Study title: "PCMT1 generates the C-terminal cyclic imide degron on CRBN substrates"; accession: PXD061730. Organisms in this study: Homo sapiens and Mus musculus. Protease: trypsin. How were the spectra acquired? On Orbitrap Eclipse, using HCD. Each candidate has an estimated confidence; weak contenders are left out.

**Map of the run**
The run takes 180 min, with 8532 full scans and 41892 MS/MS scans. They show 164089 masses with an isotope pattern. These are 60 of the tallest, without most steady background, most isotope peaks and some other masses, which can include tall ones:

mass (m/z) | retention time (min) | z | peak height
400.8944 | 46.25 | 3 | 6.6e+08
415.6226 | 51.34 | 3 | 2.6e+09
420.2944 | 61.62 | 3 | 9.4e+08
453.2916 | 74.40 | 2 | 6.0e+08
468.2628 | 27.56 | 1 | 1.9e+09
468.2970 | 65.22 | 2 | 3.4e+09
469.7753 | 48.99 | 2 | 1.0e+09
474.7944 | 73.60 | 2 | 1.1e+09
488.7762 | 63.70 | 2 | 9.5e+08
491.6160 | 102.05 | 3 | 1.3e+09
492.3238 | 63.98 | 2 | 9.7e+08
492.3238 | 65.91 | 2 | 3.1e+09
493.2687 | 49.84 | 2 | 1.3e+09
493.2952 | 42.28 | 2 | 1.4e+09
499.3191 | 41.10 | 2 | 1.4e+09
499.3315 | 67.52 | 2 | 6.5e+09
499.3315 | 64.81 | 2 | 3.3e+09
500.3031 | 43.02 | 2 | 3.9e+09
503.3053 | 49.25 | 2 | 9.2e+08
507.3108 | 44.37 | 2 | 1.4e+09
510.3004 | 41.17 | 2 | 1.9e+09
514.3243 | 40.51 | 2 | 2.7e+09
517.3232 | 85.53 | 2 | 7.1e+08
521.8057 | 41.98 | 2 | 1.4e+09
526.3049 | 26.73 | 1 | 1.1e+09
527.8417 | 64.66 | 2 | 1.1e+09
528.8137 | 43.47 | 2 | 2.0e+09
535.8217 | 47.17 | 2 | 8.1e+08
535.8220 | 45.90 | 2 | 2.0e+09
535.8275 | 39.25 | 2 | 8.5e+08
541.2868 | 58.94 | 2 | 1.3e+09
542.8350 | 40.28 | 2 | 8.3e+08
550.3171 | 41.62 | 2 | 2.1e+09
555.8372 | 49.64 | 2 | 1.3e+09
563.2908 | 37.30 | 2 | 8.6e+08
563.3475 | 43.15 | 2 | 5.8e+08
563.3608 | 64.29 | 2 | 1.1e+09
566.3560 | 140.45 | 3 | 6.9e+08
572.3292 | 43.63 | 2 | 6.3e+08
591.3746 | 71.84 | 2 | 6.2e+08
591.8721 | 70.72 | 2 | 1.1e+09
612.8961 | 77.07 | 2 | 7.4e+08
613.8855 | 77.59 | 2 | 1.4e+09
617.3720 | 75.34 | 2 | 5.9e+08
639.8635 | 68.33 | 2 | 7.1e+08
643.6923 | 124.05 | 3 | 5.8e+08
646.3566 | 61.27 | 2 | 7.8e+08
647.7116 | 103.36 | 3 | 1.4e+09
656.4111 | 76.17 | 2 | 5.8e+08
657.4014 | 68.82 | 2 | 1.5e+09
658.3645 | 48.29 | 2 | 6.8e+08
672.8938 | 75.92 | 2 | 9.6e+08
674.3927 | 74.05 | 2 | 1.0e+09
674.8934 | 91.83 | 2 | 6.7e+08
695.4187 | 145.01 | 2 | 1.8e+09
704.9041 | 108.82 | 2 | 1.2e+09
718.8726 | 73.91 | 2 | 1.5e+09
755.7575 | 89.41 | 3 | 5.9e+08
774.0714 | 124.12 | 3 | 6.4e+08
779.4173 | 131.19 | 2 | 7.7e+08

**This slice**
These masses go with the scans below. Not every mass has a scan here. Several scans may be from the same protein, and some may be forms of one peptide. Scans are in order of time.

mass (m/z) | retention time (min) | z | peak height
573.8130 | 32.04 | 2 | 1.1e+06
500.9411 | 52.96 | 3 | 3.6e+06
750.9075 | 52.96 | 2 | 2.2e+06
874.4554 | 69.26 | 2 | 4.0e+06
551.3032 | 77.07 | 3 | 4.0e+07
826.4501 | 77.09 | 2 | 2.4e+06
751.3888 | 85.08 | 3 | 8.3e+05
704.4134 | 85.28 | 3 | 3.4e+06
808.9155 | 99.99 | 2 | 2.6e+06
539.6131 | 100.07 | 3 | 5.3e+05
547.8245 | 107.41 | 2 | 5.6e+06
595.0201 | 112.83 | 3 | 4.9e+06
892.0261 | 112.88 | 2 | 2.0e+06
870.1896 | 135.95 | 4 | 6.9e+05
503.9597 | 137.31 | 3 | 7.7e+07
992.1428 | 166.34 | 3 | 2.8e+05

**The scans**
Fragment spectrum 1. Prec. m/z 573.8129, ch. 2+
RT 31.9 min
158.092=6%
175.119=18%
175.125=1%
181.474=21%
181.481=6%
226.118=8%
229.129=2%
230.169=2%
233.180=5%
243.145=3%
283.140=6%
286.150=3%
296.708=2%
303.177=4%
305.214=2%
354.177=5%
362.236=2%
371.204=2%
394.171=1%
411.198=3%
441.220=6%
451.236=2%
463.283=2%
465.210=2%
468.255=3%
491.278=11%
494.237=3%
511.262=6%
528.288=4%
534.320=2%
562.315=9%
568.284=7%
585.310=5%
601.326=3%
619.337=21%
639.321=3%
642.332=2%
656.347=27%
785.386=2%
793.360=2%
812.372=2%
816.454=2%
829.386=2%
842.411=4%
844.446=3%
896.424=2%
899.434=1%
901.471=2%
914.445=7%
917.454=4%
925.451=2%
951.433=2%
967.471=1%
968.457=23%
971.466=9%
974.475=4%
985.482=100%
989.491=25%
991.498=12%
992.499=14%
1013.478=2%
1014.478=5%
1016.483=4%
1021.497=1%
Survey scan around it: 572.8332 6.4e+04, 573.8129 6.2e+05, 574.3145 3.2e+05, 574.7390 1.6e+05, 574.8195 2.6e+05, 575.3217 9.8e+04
Peak annotations: y1-NH3 at 158.092; y1 at 175.119; AGP internal at 226.118; y2-NH3 at 229.129; GPQ internal at 283.140; y3-NH3 at 286.150; y3 at 303.177; whole tag at 305.214; AGPQ internal at 354.177; b1 at 362.236; a2 at 463.283; b2 at 491.278; y5-NH3 at 511.262; y5 at 528.288; a3 at 534.320; b3 at 562.315; y6-NH3 at 568.284; y6 at 585.310; b4-H2O at 601.326; b4 at 619.337; y7-NH3 at 639.321; y7 at 656.347; y8 at 785.386; a6 at 816.454; b6 at 844.446; b7 at 901.471
Sequences that fit: {"[+304.2071]-GEAGPQGAR": "99%"}
Protein: Collagen alpha-1(I) chain (Col1a1, P11087)

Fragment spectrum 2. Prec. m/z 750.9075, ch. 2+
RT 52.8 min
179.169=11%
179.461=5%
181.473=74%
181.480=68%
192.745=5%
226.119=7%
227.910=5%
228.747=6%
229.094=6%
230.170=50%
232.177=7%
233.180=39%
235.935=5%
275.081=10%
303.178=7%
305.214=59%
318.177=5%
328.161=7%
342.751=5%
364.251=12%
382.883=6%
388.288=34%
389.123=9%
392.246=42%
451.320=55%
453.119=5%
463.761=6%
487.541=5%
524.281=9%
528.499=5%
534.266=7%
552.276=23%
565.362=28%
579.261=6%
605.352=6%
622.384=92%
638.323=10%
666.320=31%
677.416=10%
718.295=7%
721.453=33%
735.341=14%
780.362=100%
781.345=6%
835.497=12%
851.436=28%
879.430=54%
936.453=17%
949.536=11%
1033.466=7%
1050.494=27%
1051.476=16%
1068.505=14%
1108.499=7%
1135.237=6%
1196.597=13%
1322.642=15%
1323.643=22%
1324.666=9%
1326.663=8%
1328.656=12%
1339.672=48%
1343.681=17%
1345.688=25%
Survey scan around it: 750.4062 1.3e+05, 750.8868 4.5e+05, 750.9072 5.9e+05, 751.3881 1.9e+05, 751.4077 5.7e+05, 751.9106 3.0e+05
Peak annotations: NN internal at 229.094; C[+57.0215]N internal at 275.081; whole tag at 305.214; NNV internal at 328.161; a1 at 364.251; C[+57.0215]NN internal at 389.123; b1 at 392.246; y1 at 451.320; a2 at 524.281; b2-H2O at 534.266; b2 at 552.276; y2 at 565.362; y3-NH3 at 605.352; y3 at 622.384; a3 at 638.323; b3 at 666.320; y4 at 721.453; b4 at 780.362; y5 at 835.497; a5 at 851.436; b5 at 879.430; b6 at 936.453; y6 at 949.536; b7-NH3 at 1033.466; b7 at 1050.494
Sequences that fit: {"[+304.2071]-SC[+57.0215]NNVGNK[+304.2071]": "99%"}
Protein: Isoform 3 of Elongation factor 1-delta (Eef1d, P57776-3) (or a close relative)

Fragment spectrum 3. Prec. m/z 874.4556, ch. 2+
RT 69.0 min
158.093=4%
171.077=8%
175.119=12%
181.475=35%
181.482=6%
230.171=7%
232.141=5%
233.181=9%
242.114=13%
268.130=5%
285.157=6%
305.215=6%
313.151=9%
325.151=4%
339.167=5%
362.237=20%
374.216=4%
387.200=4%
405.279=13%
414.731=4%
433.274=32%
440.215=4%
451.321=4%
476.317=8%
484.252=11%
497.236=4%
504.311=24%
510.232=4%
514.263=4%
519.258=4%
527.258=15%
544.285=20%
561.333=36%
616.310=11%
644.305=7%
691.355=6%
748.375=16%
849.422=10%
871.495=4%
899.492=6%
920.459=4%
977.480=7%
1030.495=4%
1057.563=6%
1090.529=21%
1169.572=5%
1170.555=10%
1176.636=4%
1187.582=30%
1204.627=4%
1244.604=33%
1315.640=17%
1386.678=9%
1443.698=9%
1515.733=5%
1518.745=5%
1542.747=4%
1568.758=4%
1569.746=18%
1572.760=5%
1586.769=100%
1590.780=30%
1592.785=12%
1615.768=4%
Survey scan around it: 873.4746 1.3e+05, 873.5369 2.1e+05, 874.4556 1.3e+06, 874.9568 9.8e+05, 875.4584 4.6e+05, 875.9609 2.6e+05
Peak annotations: y1-NH3 at 158.093; P[+15.9949]G internal at 171.077; y1 at 175.119; y2 at 232.141; P[+15.9949]GA internal at 242.114; GPP[+15.9949] internal at 268.130; whole tag at 305.215; P[+15.9949]GAA internal at 313.151; GPP[+15.9949]G internal at 325.151; AGPP[+15.9949] internal at 339.167; b1 at 362.237; y4 at 374.216; a2 at 405.279; b2 at 433.274; PP[+15.9949]GAT internal at 440.215; a3 at 476.317; PP[+15.9949]GATG internal at 497.236; b3 at 504.311; y6-NH3 at 527.258; y6 at 544.285; b4 at 561.333; y7 at 691.355; y8 at 748.375; y9 at 849.422; a8 at 871.495; b8 at 899.492; y10 at 920.459; y11 at 977.480; b10 at 1057.563; y12 at 1090.529; y13-H2O at 1169.572; y13-NH3 at 1170.555; a11 at 1176.636; y13 at 1187.582; b11 at 1204.627; y14 at 1244.604; y15 at 1315.640; y16 at 1386.678
Sequences that fit: {"[+304.2071]-GAAGPP[+15.9949]GATGFP[+15.9949]GAAGR": "75%"}
Protein: Collagen alpha-1(I) chain (Col1a1, P11087), if the peptide is right

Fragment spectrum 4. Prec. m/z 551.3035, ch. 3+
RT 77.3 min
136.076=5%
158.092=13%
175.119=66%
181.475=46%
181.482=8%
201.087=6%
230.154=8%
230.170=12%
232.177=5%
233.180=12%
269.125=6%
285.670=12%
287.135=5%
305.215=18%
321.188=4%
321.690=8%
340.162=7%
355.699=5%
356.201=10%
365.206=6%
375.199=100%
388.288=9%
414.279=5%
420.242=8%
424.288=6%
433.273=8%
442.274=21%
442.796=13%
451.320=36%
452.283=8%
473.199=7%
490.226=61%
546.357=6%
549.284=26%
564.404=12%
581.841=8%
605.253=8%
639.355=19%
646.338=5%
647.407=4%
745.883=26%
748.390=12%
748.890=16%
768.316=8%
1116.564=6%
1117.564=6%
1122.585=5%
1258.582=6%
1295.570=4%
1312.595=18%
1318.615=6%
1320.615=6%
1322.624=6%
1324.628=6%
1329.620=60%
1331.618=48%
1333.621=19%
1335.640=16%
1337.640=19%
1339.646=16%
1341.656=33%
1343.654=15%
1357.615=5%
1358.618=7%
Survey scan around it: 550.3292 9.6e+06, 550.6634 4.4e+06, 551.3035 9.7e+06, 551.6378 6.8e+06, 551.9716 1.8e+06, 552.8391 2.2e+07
Peak annotations: Imm-Y at 136.076; y1-NH3 at 158.092; y1 at 175.119; y2-NH3 at 287.135; whole tag at 305.215; y3 at 375.199; a1 at 424.288; b2^2 at 442.796; b1 at 452.283; y4-NH3 at 473.199; y4 at 490.226; b4^2 at 581.841; y5 at 605.253; b5^2 at 639.355; y6 at 768.316
Sequences that fit: {"[+304.2071]-FK[+304.2071]YDDAER": "99%"}
Protein: Isoform 3 of Elongation factor 1-delta (Eef1d, P57776-3) (or a close relative)

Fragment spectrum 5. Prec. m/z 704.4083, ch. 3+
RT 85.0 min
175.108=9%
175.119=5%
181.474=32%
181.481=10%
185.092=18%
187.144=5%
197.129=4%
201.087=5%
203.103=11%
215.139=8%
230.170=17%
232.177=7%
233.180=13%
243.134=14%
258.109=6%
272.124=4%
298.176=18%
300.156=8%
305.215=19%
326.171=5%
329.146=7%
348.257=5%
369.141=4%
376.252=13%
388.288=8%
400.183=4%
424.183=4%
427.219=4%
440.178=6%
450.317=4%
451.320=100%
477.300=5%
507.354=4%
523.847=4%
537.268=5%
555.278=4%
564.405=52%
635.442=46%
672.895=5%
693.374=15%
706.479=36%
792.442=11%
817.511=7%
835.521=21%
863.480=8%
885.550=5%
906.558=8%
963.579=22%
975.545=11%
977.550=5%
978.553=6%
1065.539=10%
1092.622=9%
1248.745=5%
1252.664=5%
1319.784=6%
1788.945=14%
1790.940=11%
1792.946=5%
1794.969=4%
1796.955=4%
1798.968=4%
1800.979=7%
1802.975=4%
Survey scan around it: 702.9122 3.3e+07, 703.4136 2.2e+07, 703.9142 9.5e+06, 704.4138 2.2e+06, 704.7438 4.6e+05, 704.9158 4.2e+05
Peak annotations: EVA internal at 300.156; whole tag at 305.215; a1 at 348.257; b1 at 376.252; y1 at 451.320; b2 at 477.300; y3^2 at 523.847; b4 at 693.374; b5 at 792.442; b6 at 863.480; b8 at 1065.539; y5 at 1248.745; y6 at 1319.784
Sequences that fit: {"[+304.2071]-ATSEVASDYK[+304.2071]K[+304.2071]": "99%"}
Protein: Spectrin beta chain (Sptbn4, Q8VIE5)

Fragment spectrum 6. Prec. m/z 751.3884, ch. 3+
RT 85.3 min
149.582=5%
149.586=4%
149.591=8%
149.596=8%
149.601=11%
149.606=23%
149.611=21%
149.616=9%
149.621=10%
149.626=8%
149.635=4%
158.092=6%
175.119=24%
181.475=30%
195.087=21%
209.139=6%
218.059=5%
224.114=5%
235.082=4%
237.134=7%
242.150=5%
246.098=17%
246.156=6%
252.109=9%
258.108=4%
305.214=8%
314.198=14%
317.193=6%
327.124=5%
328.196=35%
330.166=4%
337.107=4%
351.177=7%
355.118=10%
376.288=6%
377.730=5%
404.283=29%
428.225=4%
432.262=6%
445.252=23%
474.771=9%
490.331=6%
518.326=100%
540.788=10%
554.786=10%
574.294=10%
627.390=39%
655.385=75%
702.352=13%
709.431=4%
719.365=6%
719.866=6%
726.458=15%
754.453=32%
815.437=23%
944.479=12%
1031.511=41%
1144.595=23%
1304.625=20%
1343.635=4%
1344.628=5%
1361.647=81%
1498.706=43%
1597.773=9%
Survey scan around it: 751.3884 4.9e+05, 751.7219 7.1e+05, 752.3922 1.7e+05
Peak annotations: y1-NH3 at 158.092; y1 at 175.119; HG internal at 195.087; HV-CO internal at 209.139; GC[+57.0215] internal at 218.059; NH-CO internal at 224.114; HV internal at 237.134; LQ internal at 242.150; y2 at 246.156; NH internal at 252.109; QE internal at 258.108; whole tag at 305.214; y3 at 317.193; b3^2 at 328.196; LSE internal at 330.166; NHV internal at 351.177; HGC[+57.0215] internal at 355.118; a1 at 376.288; b4^2 at 377.730; b1 at 404.283; y4-NH3 at 428.225; y4 at 445.252; b6^2 at 474.771; a2 at 490.331; b2 at 518.326; b7^2 at 554.786; y5 at 574.294; a3 at 627.390; b3 at 655.385; y6 at 702.352; b10^2 at 719.365; b10^2 iso1 at 719.866; a4 at 726.458; b4 at 754.453; y7 at 815.437; y8 at 944.479; y9 at 1031.511; y10 at 1144.595; y11 at 1304.625; y12-H2O at 1343.635; y12-NH3 at 1344.628; y12 at 1361.647; y13 at 1498.706; y14 at 1597.773
Sequences that fit: {"[+304.2071]-VNHVHGC[+57.0215]LSELQEQAAR": "99%"}
Protein: Spectrin beta chain (Sptbn4, Q8VIE5)

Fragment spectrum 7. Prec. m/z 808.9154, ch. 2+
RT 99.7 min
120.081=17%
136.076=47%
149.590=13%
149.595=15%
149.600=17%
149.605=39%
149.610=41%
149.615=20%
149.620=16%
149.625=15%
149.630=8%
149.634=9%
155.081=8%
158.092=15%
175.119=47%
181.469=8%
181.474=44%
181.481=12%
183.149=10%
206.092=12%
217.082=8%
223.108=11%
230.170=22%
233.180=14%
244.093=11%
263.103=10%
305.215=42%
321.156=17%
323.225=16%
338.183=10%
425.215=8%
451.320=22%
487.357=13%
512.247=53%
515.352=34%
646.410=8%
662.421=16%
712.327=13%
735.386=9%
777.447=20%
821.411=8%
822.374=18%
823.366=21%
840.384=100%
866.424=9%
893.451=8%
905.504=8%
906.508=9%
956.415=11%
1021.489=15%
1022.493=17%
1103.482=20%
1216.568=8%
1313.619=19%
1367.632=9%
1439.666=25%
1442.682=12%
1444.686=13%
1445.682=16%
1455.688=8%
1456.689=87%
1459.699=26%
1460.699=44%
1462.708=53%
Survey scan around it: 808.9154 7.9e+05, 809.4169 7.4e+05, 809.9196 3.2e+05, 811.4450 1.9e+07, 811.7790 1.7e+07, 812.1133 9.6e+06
Peak annotations: Imm-F at 120.081; Imm-Y at 136.076; y1-NH3 at 158.092; y1 at 175.119; whole tag at 305.215; y2-NH3 at 321.156; y2 at 338.183; y3 at 425.215; a2 at 487.357; y4 at 512.247; b2 at 515.352; b3 at 662.421; y6 at 712.327; b4 at 777.447; y7-H2O at 822.374; y7-NH3 at 823.366; y7 at 840.384; b5 at 905.504
Sequences that fit: {"[+304.2071]-PLFDQAESSYR": "99%"}
Protein: Isoform 3 of Elongation factor 1-delta (Eef1d, P57776-3) (or a close relative)

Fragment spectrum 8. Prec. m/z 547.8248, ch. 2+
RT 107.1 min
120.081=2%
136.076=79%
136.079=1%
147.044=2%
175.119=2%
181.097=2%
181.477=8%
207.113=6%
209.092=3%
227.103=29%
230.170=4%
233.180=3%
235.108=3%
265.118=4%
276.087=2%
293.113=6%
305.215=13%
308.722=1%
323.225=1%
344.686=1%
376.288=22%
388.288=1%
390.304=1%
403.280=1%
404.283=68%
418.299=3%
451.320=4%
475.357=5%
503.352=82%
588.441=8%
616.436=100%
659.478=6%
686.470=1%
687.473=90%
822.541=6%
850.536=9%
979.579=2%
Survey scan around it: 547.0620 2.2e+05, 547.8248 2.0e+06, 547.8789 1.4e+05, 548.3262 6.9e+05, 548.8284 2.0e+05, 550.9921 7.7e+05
Peak annotations: Imm-Y at 136.076; AY-CO internal at 207.113; y2-H2O at 227.103; AY internal at 235.108; YE-CO internal at 265.118; YE internal at 293.113; whole tag at 305.215; a1 at 376.288; b1 at 404.283; a2 at 475.357; b2 at 503.352; a3 at 588.441; b3 at 616.436; a4 at 659.478; b4 at 687.473; a5 at 822.541; b5 at 850.536; b6 at 979.579
Sequences that fit: {"[+304.2071]-VVLAYEP": "98%"}
Protein: Triosephosphate isomerase (Tpi1, P17751)

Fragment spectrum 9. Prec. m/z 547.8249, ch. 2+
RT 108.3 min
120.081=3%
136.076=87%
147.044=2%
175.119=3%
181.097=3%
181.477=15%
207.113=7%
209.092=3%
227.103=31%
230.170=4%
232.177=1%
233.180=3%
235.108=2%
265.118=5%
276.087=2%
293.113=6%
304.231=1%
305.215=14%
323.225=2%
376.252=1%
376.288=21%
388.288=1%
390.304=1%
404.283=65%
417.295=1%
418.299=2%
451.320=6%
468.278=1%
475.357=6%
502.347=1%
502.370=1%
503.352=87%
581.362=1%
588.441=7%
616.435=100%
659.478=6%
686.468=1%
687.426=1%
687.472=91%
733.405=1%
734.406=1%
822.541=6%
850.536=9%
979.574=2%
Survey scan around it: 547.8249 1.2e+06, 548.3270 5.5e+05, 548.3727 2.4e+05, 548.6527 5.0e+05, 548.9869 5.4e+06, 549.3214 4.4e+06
The same precursor as scan 8. The peaks in common include scan 8's b1, b2, b3, b4, b5 and b6.
Peak annotations: Imm-Y at 136.076; AY-CO internal at 207.113; y2-H2O at 227.103; AY internal at 235.108; YE-CO internal at 265.118; YE internal at 293.113; whole tag at 305.215; a1 at 376.288; b1 at 404.283; a2 at 475.357; b2 at 503.352; a3 at 588.441; b3 at 616.435; a4 at 659.478; b4 at 687.472; a5 at 822.541; b5 at 850.536; b6 at 979.574
Sequences that fit: {"[+304.2071]-VVLAYEP": "95%"}
Protein: Triosephosphate isomerase (Tpi1, P17751)

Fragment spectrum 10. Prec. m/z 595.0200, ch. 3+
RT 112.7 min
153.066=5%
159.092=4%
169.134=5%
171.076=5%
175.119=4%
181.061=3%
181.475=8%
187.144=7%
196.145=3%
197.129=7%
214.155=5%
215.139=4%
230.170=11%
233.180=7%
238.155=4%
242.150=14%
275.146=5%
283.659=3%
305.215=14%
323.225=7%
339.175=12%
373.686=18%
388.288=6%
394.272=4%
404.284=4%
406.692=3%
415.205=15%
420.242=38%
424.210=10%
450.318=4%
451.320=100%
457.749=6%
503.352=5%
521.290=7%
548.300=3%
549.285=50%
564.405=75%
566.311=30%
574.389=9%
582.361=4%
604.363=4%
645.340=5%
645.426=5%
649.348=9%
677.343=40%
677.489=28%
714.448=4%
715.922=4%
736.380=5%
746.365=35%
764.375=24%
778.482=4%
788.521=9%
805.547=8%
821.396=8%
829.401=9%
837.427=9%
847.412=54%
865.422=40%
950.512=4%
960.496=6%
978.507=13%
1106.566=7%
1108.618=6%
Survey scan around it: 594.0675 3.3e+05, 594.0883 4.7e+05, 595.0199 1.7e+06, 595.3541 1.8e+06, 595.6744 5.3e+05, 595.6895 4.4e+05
Peak annotations: TL-CO internal at 187.144; TL-H2O internal at 197.129; LQ-CO internal at 214.155; TL internal at 215.139; LQ internal at 242.150; whole tag at 305.215; b1 at 420.242; y1 at 451.320; a2 at 521.290; b2 at 549.285; y2 at 564.405; a3 at 649.348; b3 at 677.343; y3 at 677.489; a4 at 736.380; b4-H2O at 746.365; b4 at 764.375; y4-NH3 at 788.521; y4 at 805.547; a5 at 837.427; b5-H2O at 847.412; b5 at 865.422; a6 at 950.512; b6-H2O at 960.496; b6 at 978.507; b7 at 1106.566
Sequences that fit: {"[+304.2071]-DEQSTLQLLK[+304.2071]": "99%"}
Protein: Spectrin beta chain (Sptbn4, Q8VIE5)

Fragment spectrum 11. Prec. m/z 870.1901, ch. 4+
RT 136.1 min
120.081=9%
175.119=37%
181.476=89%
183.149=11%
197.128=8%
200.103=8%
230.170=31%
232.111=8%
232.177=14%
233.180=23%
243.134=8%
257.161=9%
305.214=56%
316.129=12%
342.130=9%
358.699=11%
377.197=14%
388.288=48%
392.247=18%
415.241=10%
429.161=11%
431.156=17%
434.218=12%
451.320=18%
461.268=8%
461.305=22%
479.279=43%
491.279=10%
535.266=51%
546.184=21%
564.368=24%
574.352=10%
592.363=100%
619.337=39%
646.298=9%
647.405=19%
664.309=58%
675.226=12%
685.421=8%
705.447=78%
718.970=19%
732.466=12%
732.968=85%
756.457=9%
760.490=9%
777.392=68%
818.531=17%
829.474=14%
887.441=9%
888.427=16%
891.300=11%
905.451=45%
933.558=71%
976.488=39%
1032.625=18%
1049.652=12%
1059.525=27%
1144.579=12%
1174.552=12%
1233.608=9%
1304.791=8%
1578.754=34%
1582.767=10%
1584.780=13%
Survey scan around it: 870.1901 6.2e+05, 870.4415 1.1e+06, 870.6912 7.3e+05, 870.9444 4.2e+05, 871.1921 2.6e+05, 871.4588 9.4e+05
Peak annotations: y1 at 175.119; AQ internal at 200.103; LE internal at 243.134; y2-NH3 at 257.161; whole tag at 305.214; PW[+31.9898] internal at 316.129; b1 at 392.247; PW[+31.9898]D internal at 431.156; y3 at 434.218; b2-H2O at 461.268; b2 at 479.279; y4 at 535.266; PW[+31.9898]DD internal at 546.184; a3 at 564.368; b3-H2O at 574.352; b3 at 592.363; y5-H2O at 646.298; DVK[+304.2071] internal at 647.405; y5 at 664.309; PW[+31.9898]DDE internal at 675.226; b4 at 705.447; b8^2 at 732.968; LDVK[+304.2071] internal at 760.490; y6 at 777.392; b5 at 818.531; y7-H2O at 887.441; y7-NH3 at 888.427; y7 at 905.451; b6 at 933.558; y8 at 976.488; b7 at 1032.625; y9-CH4SO at 1059.525; y10-CH4SO at 1174.552
Sequences that fit: {"[+304.2071]-SSILLDVK[+304.2071]PW[+31.9898]DDETDM[+15.9949]AQLETC[+57.0215]VR": "70%", "[+304.2071]-SSILLDVK[+304.2071]P[+15.9949]W[+31.9898]DDETDMAQLETC[+57.0215]VR": "10%"}
Protein: Isoform 3 of Elongation factor 1-delta (Eef1d, P57776-3) (or a close relative), if the peptide is right

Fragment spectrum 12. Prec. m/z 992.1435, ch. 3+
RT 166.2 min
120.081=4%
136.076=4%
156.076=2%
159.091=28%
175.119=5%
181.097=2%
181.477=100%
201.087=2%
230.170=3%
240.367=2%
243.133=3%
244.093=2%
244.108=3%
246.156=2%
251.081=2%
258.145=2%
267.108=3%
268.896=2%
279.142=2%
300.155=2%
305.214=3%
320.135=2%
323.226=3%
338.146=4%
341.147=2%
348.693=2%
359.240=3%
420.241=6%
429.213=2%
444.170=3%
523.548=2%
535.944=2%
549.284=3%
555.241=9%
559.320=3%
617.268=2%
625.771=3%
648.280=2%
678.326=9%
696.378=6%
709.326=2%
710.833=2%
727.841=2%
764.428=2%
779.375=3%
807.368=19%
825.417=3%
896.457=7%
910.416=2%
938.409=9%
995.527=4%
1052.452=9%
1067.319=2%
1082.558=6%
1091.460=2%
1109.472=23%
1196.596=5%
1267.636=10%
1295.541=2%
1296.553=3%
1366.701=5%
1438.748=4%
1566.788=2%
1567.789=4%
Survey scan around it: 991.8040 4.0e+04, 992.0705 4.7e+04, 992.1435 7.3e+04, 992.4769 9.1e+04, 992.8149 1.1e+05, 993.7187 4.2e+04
Peak annotations: Imm-W at 159.091; y1 at 175.119; EA internal at 201.087; LE internal at 243.133; GW internal at 244.108; y2 at 246.156; SVA internal at 258.145; EH internal at 267.108; EAV internal at 300.155; whole tag at 305.214; AEH-H2O internal at 320.135; AEH internal at 338.146; y6^2 at 348.693; y3 at 359.240; b1 at 420.241; WLE internal at 429.213; b2 at 549.284; y5 at 559.320; b3 at 678.326; y6 at 696.378; a4 at 779.375; b4 at 807.368; y7 at 825.417; y8 at 896.457; a5 at 910.416; b5 at 938.409; y9 at 995.527; b6 at 1052.452; y10 at 1082.558; b7-H2O at 1091.460; b7 at 1109.472; y11 at 1196.596; y12 at 1267.636; b8 at 1295.541; y13 at 1366.701; y15 at 1566.788
Sequences that fit: {"[+304.2071]-DEEEMNGWLEAVANSVAEHAEIAR": "99%"}
Protein: Spectrin beta chain (Sptbn4, Q8VIE5)

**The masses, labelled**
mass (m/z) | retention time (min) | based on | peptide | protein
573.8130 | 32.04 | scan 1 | [+304.2071]-GEAGPQGAR | Col1a1
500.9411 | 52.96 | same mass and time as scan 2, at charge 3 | [+304.2071]-SC[+57.0215]NNVGNK[+304.2071] | Eef1d (or a close relative)
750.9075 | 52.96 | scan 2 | [+304.2071]-SC[+57.0215]NNVGNK[+304.2071] | Eef1d (or a close relative)
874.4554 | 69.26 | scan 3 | [+304.2071]-GAAGPP[+15.9949]GATGFP[+15.9949]GAAGR (uncertain) | Col1a1, if the peptide is right
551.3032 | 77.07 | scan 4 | [+304.2071]-FK[+304.2071]YDDAER | Eef1d (or a close relative)
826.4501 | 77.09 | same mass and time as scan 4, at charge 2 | [+304.2071]-FK[+304.2071]YDDAER | Eef1d (or a close relative)
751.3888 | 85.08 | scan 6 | [+304.2071]-VNHVHGC[+57.0215]LSELQEQAAR | Sptbn4
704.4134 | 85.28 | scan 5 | [+304.2071]-ATSEVASDYK[+304.2071]K[+304.2071] | Sptbn4
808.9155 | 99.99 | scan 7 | [+304.2071]-PLFDQAESSYR | Eef1d (or a close relative)
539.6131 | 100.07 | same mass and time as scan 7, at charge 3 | [+304.2071]-PLFDQAESSYR | Eef1d (or a close relative)
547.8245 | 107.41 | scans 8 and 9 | [+304.2071]-VVLAYEP | Tpi1
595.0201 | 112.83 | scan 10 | [+304.2071]-DEQSTLQLLK[+304.2071] | Sptbn4
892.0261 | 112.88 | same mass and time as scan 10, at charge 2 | [+304.2071]-DEQSTLQLLK[+304.2071] | Sptbn4
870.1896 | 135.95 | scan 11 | [+304.2071]-SSILLDVK[+304.2071]PW[+31.9898]DDETDM[+15.9949]AQLETC[+57.0215]VR (uncertain) | Eef1d (or a close relative), if the peptide is right
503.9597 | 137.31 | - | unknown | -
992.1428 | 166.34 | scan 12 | [+304.2071]-DEEEMNGWLEAVANSVAEHAEIAR | Sptbn4

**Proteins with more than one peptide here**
- Scans 2, 4 and 7: 3 peptides of Isoform 3 of Elongation factor 1-delta (Eef1d, P57776-3). These scans cover residues 127-137, 293-300 and 395-402 of its 660 residues. Each could also come from a close relative. Scan 11 may belong here too.
- Scans 5, 6, 10 and 12: 4 peptides of Spectrin beta chain (Sptbn4, Q8VIE5). These scans cover residues 620-636, 1648-1657, 2477-2487 and 2508-2531 of its 2561 residues.